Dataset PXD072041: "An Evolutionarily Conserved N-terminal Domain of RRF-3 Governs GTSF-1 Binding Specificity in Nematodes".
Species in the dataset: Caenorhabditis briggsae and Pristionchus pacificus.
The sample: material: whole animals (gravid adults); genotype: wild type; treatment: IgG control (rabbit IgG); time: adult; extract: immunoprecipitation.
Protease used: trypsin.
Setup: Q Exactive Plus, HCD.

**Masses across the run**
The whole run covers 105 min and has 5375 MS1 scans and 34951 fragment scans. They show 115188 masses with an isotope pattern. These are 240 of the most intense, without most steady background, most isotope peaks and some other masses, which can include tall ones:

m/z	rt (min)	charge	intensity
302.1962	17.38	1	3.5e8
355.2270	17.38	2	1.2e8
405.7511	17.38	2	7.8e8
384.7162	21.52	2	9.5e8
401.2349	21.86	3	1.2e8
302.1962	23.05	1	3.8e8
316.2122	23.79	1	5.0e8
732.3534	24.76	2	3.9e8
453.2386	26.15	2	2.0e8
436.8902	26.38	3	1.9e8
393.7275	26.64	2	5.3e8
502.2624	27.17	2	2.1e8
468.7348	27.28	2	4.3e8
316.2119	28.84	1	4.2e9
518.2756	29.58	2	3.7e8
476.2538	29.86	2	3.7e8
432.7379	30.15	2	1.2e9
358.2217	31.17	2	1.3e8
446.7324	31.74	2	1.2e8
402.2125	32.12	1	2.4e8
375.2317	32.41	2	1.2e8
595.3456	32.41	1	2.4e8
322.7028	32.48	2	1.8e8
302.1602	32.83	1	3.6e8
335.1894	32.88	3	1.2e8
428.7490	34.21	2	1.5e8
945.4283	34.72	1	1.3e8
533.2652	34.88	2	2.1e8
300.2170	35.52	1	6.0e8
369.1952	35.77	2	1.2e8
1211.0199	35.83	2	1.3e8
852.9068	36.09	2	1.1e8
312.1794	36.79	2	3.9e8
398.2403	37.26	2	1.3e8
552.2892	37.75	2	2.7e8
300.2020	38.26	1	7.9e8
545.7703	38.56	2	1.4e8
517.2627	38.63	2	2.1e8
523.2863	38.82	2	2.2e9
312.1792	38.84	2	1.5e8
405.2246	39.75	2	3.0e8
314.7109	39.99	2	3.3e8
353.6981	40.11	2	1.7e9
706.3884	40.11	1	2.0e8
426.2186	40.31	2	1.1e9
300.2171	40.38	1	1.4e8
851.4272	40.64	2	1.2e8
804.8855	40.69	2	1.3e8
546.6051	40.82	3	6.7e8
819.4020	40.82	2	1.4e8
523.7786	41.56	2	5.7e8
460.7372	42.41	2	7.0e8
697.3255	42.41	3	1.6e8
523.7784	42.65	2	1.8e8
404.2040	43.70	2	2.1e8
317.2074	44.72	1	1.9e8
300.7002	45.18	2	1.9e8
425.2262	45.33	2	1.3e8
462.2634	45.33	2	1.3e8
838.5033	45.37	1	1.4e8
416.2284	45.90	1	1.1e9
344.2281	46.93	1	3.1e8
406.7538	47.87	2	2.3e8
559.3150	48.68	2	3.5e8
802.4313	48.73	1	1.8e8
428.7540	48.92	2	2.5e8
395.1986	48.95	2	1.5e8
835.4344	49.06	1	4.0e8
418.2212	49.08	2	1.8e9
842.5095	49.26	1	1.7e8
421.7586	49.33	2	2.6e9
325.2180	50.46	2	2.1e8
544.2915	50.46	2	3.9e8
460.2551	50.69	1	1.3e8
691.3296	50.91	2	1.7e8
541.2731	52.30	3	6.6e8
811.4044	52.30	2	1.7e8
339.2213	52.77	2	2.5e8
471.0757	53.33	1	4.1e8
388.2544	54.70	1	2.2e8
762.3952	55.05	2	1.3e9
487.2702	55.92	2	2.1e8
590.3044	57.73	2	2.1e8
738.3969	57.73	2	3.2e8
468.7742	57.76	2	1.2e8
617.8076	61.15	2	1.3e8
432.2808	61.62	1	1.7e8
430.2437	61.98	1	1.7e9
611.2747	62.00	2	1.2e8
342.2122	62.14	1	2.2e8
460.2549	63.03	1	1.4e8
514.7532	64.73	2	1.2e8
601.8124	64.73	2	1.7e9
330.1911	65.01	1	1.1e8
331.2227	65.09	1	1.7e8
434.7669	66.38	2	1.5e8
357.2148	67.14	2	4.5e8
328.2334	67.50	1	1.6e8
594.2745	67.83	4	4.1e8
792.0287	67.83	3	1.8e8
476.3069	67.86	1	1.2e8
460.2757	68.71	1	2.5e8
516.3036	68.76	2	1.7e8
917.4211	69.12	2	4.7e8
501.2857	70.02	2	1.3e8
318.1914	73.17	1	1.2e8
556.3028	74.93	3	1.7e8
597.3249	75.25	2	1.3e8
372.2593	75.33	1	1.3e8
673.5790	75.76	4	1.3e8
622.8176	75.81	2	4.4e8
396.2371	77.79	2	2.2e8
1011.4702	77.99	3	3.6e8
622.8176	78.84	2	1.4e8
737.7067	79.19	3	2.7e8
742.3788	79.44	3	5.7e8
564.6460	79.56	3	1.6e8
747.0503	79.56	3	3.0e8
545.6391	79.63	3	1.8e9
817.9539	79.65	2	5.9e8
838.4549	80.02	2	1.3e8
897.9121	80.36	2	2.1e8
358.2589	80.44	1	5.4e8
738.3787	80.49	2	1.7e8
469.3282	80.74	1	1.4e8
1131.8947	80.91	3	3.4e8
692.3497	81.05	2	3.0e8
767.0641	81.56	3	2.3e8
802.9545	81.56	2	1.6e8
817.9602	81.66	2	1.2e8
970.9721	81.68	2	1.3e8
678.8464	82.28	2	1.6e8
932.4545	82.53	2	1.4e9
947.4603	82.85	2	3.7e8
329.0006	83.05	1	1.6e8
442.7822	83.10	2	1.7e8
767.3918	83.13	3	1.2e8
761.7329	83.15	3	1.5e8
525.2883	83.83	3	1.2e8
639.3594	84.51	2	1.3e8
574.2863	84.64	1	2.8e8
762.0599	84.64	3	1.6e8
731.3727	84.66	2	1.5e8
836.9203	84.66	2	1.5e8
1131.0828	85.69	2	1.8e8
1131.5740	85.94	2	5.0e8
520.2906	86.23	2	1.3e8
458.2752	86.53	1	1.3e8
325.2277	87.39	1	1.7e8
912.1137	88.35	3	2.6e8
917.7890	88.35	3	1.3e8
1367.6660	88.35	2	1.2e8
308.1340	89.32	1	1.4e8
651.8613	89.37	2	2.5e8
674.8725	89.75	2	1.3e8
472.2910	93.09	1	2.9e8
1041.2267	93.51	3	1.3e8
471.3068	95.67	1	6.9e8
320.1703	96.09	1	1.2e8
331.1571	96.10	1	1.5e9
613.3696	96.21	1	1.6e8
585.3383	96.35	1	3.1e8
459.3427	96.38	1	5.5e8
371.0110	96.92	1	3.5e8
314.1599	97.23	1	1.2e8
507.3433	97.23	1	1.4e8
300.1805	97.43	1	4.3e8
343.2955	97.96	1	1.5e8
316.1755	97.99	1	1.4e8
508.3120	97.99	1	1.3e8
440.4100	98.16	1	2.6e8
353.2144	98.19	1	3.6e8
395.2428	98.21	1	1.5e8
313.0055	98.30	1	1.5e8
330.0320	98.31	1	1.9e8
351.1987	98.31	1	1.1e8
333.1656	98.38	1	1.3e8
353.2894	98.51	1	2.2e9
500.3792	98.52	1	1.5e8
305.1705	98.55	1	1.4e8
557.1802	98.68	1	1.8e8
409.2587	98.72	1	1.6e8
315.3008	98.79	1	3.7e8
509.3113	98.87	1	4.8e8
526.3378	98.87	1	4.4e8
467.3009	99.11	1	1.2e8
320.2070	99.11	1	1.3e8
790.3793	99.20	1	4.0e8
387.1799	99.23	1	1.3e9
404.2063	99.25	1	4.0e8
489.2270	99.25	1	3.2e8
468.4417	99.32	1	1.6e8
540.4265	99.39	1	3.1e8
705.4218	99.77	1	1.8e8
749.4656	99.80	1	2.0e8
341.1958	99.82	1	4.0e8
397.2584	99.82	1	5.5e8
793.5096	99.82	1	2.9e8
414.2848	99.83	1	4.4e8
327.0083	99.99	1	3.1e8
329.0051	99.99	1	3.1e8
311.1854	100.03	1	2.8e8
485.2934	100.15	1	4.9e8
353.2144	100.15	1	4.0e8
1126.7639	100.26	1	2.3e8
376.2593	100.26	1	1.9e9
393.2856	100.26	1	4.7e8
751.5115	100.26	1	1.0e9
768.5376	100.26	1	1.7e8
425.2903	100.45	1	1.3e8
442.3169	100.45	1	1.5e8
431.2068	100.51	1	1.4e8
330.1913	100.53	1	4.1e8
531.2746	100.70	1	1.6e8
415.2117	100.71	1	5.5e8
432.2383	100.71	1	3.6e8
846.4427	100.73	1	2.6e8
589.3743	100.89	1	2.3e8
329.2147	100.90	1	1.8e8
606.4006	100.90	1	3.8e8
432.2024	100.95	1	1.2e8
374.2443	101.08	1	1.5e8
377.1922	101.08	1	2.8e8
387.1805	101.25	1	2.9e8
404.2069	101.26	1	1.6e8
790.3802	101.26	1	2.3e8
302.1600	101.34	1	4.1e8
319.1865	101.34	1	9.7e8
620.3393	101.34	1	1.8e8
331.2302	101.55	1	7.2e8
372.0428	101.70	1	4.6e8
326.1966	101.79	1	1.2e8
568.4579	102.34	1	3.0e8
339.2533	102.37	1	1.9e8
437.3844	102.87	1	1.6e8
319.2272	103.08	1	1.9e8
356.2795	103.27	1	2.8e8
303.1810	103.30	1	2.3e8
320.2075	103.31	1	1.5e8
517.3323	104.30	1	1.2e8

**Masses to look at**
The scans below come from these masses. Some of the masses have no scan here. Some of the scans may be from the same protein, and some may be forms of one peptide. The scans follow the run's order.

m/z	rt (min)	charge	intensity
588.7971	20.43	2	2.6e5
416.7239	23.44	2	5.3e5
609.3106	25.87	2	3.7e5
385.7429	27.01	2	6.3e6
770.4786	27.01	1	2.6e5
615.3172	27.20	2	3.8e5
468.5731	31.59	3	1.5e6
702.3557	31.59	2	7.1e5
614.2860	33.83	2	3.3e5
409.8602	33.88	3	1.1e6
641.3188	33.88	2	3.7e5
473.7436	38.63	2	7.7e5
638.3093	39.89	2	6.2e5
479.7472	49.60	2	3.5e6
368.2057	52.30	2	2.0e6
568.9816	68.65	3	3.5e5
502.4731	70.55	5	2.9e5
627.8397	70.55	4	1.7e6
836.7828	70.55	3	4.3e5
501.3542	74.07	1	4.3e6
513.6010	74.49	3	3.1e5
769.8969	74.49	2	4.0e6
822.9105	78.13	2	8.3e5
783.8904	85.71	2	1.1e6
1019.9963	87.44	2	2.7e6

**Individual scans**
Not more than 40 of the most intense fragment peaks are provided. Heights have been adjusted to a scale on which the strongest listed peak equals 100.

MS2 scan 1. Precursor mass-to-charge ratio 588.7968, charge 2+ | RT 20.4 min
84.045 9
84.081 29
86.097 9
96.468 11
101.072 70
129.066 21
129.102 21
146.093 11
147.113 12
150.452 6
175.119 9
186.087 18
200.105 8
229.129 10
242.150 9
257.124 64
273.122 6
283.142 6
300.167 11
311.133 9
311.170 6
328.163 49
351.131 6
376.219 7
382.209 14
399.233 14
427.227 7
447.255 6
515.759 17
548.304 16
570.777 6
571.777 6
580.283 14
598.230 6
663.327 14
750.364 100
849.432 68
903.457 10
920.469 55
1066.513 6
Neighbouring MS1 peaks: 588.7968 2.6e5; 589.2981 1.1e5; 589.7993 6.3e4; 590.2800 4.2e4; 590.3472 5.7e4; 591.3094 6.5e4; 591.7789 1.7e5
Ranked matches:
1) AGQAVSDTASAAK	99%
What each peak is: y1 147.11, y4 376.22, y5 447.26, y6 548.30, y7 663.33, y8 750.36, y9 849.43, y10 920.47, b2 129.07, b3 257.12, b4 328.16, b5 427.23, y1-H2O 129.10, y11-H2O++ 515.76, b4-NH3 311.13, a2 101.07, a3 229.13, a4 300.17, a5 399.23, prec-NH3++ 580.28, int GQ 186.09, int QA 200.11, immonium Q-NH3 84.05, immonium K-NH3 84.08

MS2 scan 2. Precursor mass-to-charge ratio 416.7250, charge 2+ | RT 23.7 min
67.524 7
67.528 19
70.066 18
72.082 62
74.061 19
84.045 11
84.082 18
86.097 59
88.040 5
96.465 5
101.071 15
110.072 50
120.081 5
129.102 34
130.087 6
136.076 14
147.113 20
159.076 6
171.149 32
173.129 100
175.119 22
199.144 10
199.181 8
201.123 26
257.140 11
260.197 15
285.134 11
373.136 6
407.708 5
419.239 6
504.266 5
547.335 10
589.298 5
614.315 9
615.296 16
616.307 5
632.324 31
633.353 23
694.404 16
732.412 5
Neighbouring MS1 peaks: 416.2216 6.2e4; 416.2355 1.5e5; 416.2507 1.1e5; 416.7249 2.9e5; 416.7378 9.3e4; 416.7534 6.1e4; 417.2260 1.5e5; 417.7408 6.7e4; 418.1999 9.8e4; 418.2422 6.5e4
Ranked matches:
1) TVQEDIK	95%
What each peak is: y1 147.11, y2 260.20, y4 504.27, y5 632.32, b2 201.12, y1-H2O 129.10, y1-NH3 130.09, y5-H2O 614.32, y5-NH3 615.30, a1 74.06, a2 173.13, int QED 373.14, immonium V 72.08, immonium E-H2O 84.05, immonium K-NH3 84.08, immonium L/I 86.10, immonium D 88.04, immonium Q 101.07

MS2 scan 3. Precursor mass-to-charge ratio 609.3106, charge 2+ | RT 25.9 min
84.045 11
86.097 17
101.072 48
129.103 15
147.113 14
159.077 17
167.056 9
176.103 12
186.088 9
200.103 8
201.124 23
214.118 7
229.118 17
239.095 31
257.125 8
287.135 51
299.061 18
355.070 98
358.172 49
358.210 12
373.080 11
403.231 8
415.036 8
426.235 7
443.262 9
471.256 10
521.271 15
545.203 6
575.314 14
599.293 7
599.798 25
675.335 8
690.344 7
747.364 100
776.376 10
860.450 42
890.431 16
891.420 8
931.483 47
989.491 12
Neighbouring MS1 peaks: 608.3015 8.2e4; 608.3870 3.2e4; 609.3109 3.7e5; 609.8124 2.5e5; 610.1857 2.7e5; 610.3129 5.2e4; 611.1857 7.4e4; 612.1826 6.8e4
Ranked matches:
1) TGQAIGDTANAAK	99%
What each peak is: y1 147.11, y4 403.23, y6 575.31, y7 690.34, y8 747.36, y9 860.45, y10 931.48, b2 159.08, b3 287.14, b4 358.17, b5 471.26, y1-H2O 129.10, y2-NH3 201.12, y11-H2O++ 521.27, a5 443.26, int GQ 186.09, int QA 200.10, int GQA 257.13, immonium Q-NH3 84.05, immonium L/I 86.10, immonium Q 101.07

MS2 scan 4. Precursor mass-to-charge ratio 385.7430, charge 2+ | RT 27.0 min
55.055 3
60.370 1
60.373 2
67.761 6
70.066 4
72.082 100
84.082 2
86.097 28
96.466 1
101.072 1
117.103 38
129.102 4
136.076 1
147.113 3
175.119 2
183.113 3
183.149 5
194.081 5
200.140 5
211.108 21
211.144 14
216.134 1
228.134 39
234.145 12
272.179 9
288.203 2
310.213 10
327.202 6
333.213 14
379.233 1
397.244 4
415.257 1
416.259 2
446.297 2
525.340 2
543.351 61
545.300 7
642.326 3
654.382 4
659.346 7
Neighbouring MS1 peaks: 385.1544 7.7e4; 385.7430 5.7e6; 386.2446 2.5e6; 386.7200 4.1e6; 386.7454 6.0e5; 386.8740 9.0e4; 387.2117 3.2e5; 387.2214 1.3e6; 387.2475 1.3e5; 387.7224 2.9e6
Ranked matches:
1) VQPIVSK	95%
What each peak is: y1 147.11, y2 234.15, y3 333.21, y4 446.30, y5 543.35, y5++ 272.18, b2 228.13, y1-H2O 129.10, y2-H2O 216.13, y5-H2O 525.34, y6-NH3 654.38, y6-H2O++ 327.20, b2-NH3 211.11, a2 200.14, int PI-CO 183.15, int PI 211.14, int PIV 310.21, int PIVS 397.24, immonium P 70.07, immonium V 72.08, immonium K-NH3 84.08, immonium L/I 86.10, immonium Q 101.07

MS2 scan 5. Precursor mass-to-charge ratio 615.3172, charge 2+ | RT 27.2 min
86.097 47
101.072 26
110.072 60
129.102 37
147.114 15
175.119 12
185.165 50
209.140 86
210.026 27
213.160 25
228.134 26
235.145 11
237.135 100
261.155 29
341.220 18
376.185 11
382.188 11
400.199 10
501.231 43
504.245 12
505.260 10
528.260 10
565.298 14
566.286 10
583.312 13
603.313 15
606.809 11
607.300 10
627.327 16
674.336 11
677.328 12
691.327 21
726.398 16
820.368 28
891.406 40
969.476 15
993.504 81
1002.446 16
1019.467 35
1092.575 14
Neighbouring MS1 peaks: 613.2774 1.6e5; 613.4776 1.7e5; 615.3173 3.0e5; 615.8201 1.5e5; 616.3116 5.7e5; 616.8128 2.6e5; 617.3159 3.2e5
Ranked matches:
1) HVYQVVQDNK	99%
What each peak is: y1 147.11, y2 261.16, y3 376.19, y4 504.25, y5 603.31, y8 993.50, y9 1092.58, b2 237.14, b3 400.20, b4 528.26, b5 627.33, b6 726.40, b8 969.48, y1-H2O 129.10, b3-H2O 382.19, a2 209.14, prec-NH3++ 606.81, int QV 228.13, immonium Q 101.07, immonium H 110.07

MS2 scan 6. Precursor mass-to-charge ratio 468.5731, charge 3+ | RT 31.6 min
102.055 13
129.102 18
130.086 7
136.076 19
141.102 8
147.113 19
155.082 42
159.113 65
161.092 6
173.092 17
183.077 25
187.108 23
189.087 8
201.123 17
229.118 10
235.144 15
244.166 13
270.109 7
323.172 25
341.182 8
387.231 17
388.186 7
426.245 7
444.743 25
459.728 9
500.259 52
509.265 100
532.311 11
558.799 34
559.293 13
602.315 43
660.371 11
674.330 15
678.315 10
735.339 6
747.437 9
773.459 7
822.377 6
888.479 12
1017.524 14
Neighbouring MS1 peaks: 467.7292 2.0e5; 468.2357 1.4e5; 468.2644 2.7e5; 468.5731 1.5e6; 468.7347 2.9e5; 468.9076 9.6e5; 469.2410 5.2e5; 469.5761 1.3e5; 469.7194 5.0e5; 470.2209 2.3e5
Ranked matches:
1) EASVEDLQEQKK	99%
What each peak is: y1 147.11, y4 532.31, y5 660.37, y6 773.46, y6++ 387.23, y7 888.48, y7++ 444.74, y8 1017.52, y8++ 509.27, y9++ 558.80, y10++ 602.32, y1-H2O 129.10, y1-NH3 130.09, y8-H2O++ 500.26, b2-H2O 183.08, b3-H2O 270.11, a1 102.06, a2 173.09, int SV-CO 159.11, int SV 187.11, int VE-CO 201.12, int VE 229.12

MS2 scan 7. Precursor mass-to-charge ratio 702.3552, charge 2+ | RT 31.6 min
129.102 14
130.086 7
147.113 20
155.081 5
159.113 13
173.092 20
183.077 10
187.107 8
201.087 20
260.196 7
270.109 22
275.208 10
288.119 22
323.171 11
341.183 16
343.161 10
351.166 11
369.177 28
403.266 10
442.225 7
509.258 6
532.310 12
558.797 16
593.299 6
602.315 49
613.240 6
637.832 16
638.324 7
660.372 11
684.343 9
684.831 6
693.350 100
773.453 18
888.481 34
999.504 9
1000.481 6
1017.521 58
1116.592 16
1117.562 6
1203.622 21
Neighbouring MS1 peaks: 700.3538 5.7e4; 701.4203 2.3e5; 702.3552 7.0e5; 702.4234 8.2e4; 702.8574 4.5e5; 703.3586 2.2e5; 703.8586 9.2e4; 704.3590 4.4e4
Same neutral mass as scan 6, in a different charge state and at about the same time. Recurring here: that scan's y1, y4, y5, y6, y7, y8, y9++ and y10++.
Ranked matches:
1) EASVEDLQEQKK	99%
What each peak is: y1 147.11, y2 275.21, y3 403.27, y4 532.31, y5 660.37, y6 773.45, y7 888.48, y8 1017.52, y9 1116.59, y9++ 558.80, y10 1203.62, y10++ 602.32, y11++ 637.83, b2 201.09, b3 288.12, y1-H2O 129.10, y1-NH3 130.09, y8-H2O 999.50, b2-H2O 183.08, b3-H2O 270.11, b4-H2O 369.18, a2 173.09, prec-H2O++ 693.35, int SV-CO 159.11, int SV 187.11

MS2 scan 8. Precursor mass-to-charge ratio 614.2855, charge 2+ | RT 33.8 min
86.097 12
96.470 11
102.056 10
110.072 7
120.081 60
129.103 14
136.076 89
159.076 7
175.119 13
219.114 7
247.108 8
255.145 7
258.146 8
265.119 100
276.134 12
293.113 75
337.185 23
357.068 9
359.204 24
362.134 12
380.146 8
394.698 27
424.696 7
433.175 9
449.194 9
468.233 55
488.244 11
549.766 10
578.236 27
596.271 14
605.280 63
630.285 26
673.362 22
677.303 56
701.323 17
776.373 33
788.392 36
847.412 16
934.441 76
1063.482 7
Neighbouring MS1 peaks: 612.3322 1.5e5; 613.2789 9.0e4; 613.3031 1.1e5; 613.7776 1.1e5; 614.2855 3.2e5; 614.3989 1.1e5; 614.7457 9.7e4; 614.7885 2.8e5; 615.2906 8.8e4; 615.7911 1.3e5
Ranked matches:
1) EYFN[+0.9840]GKEPSR	95%
What each peak is: y1 175.12, y3 359.20, y4 488.24, y6 673.36, y6++ 337.19, y7 788.39, y7++ 394.70, y8++ 468.23, y9++ 549.77, b2 293.11, a1 102.06, a2 265.12, prec-H2O++ 605.28, int KE 258.15, immonium F 120.08, immonium Y 136.08
Further peaks fit a co-eluting peptide: YESAVVEC[+57.0215]NR/2 at m/z 613.78, with b3 380.15, y3 449.19, y4 578.24, y5 677.30, y6 776.37, y7 847.41, y8 934.44, y9 1063.48

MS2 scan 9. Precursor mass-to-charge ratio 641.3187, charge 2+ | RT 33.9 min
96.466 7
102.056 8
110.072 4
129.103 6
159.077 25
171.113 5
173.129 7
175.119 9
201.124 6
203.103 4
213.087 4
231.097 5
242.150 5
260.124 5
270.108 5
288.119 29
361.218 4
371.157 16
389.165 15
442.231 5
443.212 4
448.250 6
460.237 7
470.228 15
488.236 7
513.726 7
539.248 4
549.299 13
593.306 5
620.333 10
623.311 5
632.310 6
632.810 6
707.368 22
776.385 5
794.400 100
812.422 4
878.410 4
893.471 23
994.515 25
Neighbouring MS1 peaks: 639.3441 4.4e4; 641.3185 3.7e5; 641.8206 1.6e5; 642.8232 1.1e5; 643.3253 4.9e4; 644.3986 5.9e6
Ranked matches:
1) TGETVSSATSSVR	99%
What each peak is: y1 175.12, y3 361.22, y4 448.25, y5 549.30, y6 620.33, y7 707.37, y8 794.40, y9 893.47, y10 994.52, b2 159.08, b3 288.12, b4 389.17, b5 488.24, y8-H2O 776.39, b3-H2O 270.11, b4-H2O 371.16, b5-H2O 470.23, a3 260.12, a5 460.24, prec-H2O++ 632.31, prec-NH3++ 632.81, int TV-CO 173.13, int TV 201.12, int ET-CO 203.10, int ET-H2O 213.09, int ET 231.10, immonium E 102.06

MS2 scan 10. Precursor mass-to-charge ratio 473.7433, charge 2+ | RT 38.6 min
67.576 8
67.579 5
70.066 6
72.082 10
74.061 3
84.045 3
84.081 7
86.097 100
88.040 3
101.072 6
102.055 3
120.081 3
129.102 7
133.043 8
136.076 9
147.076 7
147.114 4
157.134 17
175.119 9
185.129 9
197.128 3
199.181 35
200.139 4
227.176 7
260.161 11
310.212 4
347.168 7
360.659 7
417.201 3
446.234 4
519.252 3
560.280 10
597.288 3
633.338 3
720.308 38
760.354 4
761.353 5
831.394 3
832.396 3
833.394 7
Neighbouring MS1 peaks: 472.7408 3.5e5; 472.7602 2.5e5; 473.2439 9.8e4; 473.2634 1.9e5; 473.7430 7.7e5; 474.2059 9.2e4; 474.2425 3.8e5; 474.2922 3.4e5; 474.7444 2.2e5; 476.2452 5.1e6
Ranked matches:
1) LLC[+57.0215]NVGDR	99%
What each peak is: y1 175.12, y3 347.17, y4 446.23, y5 560.28, y6 720.31, y6++ 360.66, y7 833.39, y7++ 417.20, b2 227.18, a2 199.18, immonium V 72.08, immonium L/I 86.10, immonium D 88.04, immonium C(cam) 133.04

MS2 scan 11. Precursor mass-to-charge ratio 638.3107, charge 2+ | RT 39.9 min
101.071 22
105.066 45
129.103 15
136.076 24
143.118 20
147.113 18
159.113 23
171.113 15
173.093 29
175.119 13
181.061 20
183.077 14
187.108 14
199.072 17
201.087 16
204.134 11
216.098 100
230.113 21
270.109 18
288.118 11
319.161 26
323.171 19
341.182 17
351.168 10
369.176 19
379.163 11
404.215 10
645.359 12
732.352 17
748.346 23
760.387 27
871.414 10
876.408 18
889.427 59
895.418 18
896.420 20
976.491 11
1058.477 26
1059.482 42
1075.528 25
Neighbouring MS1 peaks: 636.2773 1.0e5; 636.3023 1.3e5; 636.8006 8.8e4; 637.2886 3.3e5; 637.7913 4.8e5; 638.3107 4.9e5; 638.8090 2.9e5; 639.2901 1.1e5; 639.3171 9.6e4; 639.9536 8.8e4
Compared with scan 7, this peptide measures about 128.09 Da lighter. The peaks in common include scan 7's b2, b3 and y1. Moved by the same mass: that scan's y4 to 404.22 (y3 here), y6 to 645.36 (y5 here), y7 to 760.39 (y6 here), y8 to 889.43 (y7 here), y10 to 1075.53 (y9 here).
Ranked matches:
1) EASVEDLQEQK	95%
What each peak is: y1 147.11, y3 404.22, y5 645.36, y6 760.39, y7 889.43, y9 1075.53, b2 201.09, b3 288.12, y1-H2O 129.10, y7-H2O 871.41, b2-H2O 183.08, b3-H2O 270.11, b4-H2O 369.18, a2 173.09, immonium Q 101.07

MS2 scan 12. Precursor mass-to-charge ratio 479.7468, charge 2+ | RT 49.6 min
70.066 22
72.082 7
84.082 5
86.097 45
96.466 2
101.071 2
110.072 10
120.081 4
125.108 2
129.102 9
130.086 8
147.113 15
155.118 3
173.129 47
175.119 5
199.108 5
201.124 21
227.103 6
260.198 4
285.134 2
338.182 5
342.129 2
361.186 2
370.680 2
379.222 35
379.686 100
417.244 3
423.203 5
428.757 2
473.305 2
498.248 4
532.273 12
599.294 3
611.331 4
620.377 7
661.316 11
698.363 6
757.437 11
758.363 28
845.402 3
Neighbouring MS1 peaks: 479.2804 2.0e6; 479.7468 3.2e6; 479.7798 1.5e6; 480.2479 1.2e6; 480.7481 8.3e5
Ranked matches:
1) LSPEDIER	99%
What each peak is: y1 175.12, y3 417.24, y4 532.27, y5 661.32, y6 758.36, y6++ 379.69, y7 845.40, y7++ 423.20, b2 201.12, y6-H2O++ 370.68, a2 173.13, int PE-CO 199.11, int PE 227.10, int PED 342.13, immonium P 70.07, immonium L/I 86.10

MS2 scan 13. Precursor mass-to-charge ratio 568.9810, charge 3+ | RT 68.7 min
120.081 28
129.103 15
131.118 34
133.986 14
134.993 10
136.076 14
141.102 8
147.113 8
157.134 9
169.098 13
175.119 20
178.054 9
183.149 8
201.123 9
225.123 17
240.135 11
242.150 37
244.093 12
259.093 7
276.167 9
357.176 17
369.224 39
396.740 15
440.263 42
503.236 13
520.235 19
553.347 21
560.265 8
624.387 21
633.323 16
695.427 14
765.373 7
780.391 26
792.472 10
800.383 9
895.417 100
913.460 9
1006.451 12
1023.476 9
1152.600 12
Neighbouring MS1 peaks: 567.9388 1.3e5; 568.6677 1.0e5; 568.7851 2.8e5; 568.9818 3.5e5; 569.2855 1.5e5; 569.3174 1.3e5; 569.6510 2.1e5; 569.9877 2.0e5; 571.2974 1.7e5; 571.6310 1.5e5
Ranked matches:
1) EKELQGDLPAAIAPPR	99%
What each peak is: y1 175.12, y3 369.22, y4 440.26, y5 553.35, y6 624.39, y7 695.43, y8 792.47, y8++ 396.74, b7 800.38, b8 913.46, b11 1152.60, b2-H2O 240.14

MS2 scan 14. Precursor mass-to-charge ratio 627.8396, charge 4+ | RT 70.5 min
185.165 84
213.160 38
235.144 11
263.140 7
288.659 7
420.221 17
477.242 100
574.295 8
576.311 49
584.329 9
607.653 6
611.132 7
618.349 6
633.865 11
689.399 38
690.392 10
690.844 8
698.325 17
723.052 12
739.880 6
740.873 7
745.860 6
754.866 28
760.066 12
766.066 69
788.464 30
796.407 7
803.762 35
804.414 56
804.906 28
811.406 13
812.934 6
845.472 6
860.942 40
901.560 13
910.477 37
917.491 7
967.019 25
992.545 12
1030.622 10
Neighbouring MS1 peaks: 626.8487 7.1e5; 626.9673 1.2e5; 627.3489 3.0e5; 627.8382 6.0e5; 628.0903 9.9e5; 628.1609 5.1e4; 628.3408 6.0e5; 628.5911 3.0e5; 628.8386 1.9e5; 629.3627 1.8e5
Ranked matches:
1) VLEDADLKKDDVHEIVLVGGSTR	99%
What each peak is: y4 420.22, y5 477.24, y6 576.31, y6++ 288.66, y7 689.40, y8 788.46, y11++ 584.33, y12++ 633.87, y15++ 812.93, y20+++ 723.05, y21+++ 766.07, y22+++ 803.76, b2 213.16, b13++ 739.88, b15++ 860.94, b15+++ 574.30, b16++ 910.48, b17++ 967.02, a2 185.17

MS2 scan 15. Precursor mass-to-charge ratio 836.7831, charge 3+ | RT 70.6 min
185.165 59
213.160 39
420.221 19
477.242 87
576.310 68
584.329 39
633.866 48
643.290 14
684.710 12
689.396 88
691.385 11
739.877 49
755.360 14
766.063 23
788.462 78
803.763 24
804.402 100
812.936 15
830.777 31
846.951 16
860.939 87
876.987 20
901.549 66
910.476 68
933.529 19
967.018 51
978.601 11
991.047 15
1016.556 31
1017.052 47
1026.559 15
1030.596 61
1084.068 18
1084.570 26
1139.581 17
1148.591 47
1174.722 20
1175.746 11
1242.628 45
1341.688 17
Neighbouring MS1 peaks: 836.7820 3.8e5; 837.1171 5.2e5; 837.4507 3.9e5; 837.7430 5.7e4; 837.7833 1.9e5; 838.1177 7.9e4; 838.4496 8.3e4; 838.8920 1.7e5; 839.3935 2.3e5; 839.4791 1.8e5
The same neutral mass as scan 14, in a different charge state and at about the same time. The peaks in common include that scan's y6, y7, y8, y11++, y12++, y15++, y21+++ and y22+++.
Ranked matches:
1) VLEDADLKKDDVHEIVLVGGSTR	99%
What each peak is: y4 420.22, y5 477.24, y6 576.31, y7 689.40, y8 788.46, y9 901.55, y10 1030.60, y11++ 584.33, y12++ 633.87, y13++ 691.39, y15++ 812.94, y16++ 876.99, y17++ 933.53, y18++ 991.05, y19++ 1026.56, y20++ 1084.07, y21++ 1148.59, y21+++ 766.06, y22+++ 803.76, b2 213.16, b6 643.29, b11 1242.63, b12 1341.69, b13++ 739.88, b14++ 804.40, b15++ 860.94, b16++ 910.48, b17++ 967.02, b18++ 1016.56, y21-H2O++ 1139.58, a2 185.17, prec-H2O+++ 830.78, b18++ isotope 1017.05, y20++ isotope 1084.57

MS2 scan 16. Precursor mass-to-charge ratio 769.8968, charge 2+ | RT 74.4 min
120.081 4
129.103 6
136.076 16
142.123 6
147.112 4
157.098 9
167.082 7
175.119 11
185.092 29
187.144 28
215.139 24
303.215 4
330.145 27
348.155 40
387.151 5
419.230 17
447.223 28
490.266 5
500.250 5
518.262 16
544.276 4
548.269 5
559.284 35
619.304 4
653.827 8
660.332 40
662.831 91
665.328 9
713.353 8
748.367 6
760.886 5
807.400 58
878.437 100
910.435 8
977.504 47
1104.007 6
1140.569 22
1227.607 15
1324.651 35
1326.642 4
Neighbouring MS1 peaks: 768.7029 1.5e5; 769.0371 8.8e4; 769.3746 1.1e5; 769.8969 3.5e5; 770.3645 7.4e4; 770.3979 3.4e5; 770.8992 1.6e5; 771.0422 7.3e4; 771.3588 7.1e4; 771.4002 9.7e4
Ranked matches:
1) ITPSYVAFTPTGER	99%
What each peak is: y1 175.12, y5 559.28, y6 660.33, y7 807.40, y8 878.44, y9 977.50, y10 1140.57, y11 1227.61, y12 1324.65, y12++ 662.83, y13++ 713.35, b2 215.14, y12-H2O++ 653.83, b5-H2O 544.28, a2 187.14, prec-H2O++ 760.89, int PS-CO 157.10, int PS-H2O 167.08, int PS 185.09, int PSY-H2O 330.15, int PSY 348.16, int VAFT 419.23, int PSYV 447.22, int PSYVA 518.26, int PSYVAF 665.33, immonium F 120.08, immonium Y 136.08

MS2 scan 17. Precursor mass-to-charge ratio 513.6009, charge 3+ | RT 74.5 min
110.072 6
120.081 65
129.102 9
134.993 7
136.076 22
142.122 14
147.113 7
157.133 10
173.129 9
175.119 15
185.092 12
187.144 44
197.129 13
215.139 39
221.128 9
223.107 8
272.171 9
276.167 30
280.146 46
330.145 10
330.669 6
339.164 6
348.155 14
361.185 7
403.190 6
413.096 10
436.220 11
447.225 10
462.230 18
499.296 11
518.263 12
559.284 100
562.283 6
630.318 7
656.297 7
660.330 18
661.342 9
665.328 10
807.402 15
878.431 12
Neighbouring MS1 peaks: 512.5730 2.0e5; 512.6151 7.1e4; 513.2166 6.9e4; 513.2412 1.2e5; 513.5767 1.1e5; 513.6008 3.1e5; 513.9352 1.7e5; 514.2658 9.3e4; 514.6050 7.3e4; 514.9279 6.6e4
The same neutral mass as scan 16, at another charge and at about the same time. The peaks in common include that scan's b2, y1, y5, y6, y7 and y8.
Ranked matches:
1) ITPSYVAFTPTGER	99%
What each peak is: y1 175.12, y3 361.19, y4 462.23, y5 559.28, y5++ 280.15, y6 660.33, y6++ 330.67, y7 807.40, y8 878.43, b2 215.14, b5 562.28, y4-NH3++ 223.11, b2-H2O 197.13, a2 187.14, int PS 185.09, int PSY-H2O 330.15, int PSY 348.16, int PSYV 447.23, int PSYVA 518.26, int PSYVAF 665.33, immonium F 120.08, immonium Y 136.08

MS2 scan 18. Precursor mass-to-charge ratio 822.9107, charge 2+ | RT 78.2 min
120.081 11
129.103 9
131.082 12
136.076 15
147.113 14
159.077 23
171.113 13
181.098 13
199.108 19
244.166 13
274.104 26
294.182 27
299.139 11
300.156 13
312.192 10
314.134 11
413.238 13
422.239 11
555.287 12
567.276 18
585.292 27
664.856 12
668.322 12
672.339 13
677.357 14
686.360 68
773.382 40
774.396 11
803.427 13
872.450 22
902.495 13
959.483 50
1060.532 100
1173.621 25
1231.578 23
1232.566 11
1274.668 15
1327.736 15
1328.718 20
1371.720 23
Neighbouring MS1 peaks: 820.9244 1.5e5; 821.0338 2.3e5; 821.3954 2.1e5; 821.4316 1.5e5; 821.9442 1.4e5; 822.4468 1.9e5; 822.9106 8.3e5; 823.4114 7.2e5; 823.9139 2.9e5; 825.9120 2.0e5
Ranked matches:
1) SADPTLTSVTSYQFK	99%
What each peak is: y1 147.11, y2 294.18, y3 422.24, y5 672.34, y8 959.48, y10 1173.62, y11 1274.67, y12 1371.72, y12++ 686.36, b2 159.08, b3 274.10, b6 585.29, b8 773.38, b9 872.45, b11 1060.53, y1-H2O 129.10, y12-H2O++ 677.36, b6-H2O 567.28, b7-H2O 668.32, a2 131.08, int PT-CO 171.11, int PT-H2O 181.10, int PT 199.11, int PTL 312.19, int DPT 314.13, int PTLT 413.24, immonium F 120.08, immonium Y 136.08

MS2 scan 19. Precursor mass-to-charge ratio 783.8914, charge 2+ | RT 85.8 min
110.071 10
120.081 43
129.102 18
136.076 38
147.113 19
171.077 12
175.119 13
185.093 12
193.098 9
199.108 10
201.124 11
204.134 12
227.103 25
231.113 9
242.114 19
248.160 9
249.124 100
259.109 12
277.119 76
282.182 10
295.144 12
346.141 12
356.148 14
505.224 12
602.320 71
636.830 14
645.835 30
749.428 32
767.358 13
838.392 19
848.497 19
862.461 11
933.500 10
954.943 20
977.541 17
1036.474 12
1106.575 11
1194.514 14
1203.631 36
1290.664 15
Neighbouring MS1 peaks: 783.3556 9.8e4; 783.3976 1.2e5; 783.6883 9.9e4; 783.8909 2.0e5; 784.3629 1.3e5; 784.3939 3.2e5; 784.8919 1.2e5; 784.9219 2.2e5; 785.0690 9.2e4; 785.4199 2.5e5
Ranked matches:
1) EFSPEEVSAMVLTK	99%
What each peak is: y1 147.11, y2 248.16, y7 749.43, y8 848.50, y9 977.54, y10 1106.58, y11 1203.63, y11++ 602.32, y12 1290.66, y12++ 645.84, b2 277.12, y1-H2O 129.10, y12-H2O++ 636.83, b2-H2O 259.11, b3-H2O 346.14, a2 249.12, int SP 185.09, int PE-CO 199.11, int PE 227.10, int PEE 356.15, immonium F 120.08

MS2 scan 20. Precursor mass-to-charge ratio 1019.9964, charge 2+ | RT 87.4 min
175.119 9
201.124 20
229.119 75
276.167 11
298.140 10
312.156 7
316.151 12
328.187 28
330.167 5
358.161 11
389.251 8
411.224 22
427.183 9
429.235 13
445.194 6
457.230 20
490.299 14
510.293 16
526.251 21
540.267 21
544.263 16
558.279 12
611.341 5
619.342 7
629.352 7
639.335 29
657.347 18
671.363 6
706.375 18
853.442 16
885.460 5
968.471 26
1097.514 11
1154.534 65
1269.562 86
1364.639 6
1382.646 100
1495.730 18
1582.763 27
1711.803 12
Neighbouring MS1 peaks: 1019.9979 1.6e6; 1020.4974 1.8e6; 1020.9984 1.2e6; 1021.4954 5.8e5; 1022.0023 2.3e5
Ranked matches:
1) VEVESILDGEDFSETLTR	99%
What each peak is: y1 175.12, y2 276.17, y3 389.25, y4 490.30, y5 619.34, y6 706.38, y7 853.44, y8 968.47, y9 1097.51, y10 1154.53, y11 1269.56, y12 1382.65, y13 1495.73, y14 1582.76, y15 1711.80, b2 229.12, b3 328.19, b4 457.23, b5 544.26, b6 657.35, b8 885.46, y12-H2O 1364.64, b5-H2O 526.25, b6-H2O 639.34, a2 201.12, a4 429.24, a6 629.35, int VES-H2O 298.14, int ESI-H2O 312.16, int VES 316.15, int ESI 330.17, int EVE 358.16, int EVES 445.19

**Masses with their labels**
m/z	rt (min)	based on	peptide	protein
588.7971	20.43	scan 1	AGQAVSDTASAAK	Lea-1 (A0A2A6CT96)
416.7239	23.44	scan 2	TVQEDIK	Endoplasmic reticulum chaperone BIP (A0A8R1Z6A9)
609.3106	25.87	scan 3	TGQAIGDTANAAK	Lea-1 (A0A2A6CT96)
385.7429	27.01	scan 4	VQPIVSK	Endoplasmic reticulum chaperone BIP (A0A8R1Z6A9)
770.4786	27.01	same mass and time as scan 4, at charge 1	VQPIVSK	Endoplasmic reticulum chaperone BIP (A0A8R1Z6A9)
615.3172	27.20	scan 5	HVYQVVQDNK	Oligopeptide transporter 1 (A0A2A6B2J5)
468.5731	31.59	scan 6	EASVEDLQEQKK	Endoplasmic reticulum chaperone BIP (A0A8R1Z6A9)
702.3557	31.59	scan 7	EASVEDLQEQKK	Endoplasmic reticulum chaperone BIP (A0A8R1Z6A9)
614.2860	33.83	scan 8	EYFN[+0.9840]GKEPSR	Endoplasmic reticulum chaperone BIP (A0A8R1Z6A9)
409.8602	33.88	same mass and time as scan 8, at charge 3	EYFN[+0.9840]GKEPSR	Endoplasmic reticulum chaperone BIP (A0A8R1Z6A9)
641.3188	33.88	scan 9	TGETVSSATSSVR	Lea-1 (A0A2A6CT96)
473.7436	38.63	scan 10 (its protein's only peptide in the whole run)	LLC[+57.0215]NVGDR	Mitochondrial pyruvate carrier (A0A2A6BKZ9) (rests on one peptide)
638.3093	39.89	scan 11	EASVEDLQEQK	Endoplasmic reticulum chaperone BIP (A0A8R1Z6A9)
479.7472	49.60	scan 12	LSPEDIER	Endoplasmic reticulum chaperone BIP (A0A8R1Z6A9)
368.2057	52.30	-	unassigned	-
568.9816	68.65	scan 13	EKELQGDLPAAIAPPR	Oligopeptide transporter 1 (A0A2A6B2J5)
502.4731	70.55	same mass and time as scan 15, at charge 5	VLEDADLKKDDVHEIVLVGGSTR	Endoplasmic reticulum chaperone BIP (A0A8R1Z6A9)
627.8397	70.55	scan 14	VLEDADLKKDDVHEIVLVGGSTR	Endoplasmic reticulum chaperone BIP (A0A8R1Z6A9)
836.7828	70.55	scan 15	VLEDADLKKDDVHEIVLVGGSTR	Endoplasmic reticulum chaperone BIP (A0A8R1Z6A9)
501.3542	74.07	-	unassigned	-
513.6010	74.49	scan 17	ITPSYVAFTPTGER	Endoplasmic reticulum chaperone BIP (A0A8R1Z6A9)
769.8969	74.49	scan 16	ITPSYVAFTPTGER	Endoplasmic reticulum chaperone BIP (A0A8R1Z6A9)
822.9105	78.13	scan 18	SADPTLTSVTSYQFK	Oligopeptide transporter 1 (A0A2A6B2J5)
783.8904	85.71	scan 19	EFSPEEVSAMVLTK	Endoplasmic reticulum chaperone BIP (A0A8R1Z6A9)
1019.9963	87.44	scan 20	VEVESILDGEDFSETLTR	Endoplasmic reticulum chaperone BIP (A0A8R1Z6A9)

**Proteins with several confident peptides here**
- Scans 1, 3 and 9: 3 peptides of Lea-1 (WBGene00276167, A0A2A6CT96, Pristionchus pacificus). These scans cover residues 309-321, 499-511 and 923-935 of its 1092 residues.
- Scans 2, 4, 6, 7, 8, 11, 12, 14, 15, 16, 17, 19 and 20: 10 peptides of Endoplasmic reticulum chaperone BIP (WBGene00305139, A0A8R1Z6A9, Pristionchus pacificus). These scans cover residues 63-76, 109-115, 140-153, 308-325, 346-368, 378-387, 534-541, 611-622 and 628-634 of its 655 residues.
- Scans 5, 13 and 18: 3 peptides of Oligopeptide transporter 1 (WBGene00113119, A0A2A6B2J5, Pristionchus pacificus). These scans cover residues 56-71, 659-673 and 729-738 of its 889 residues.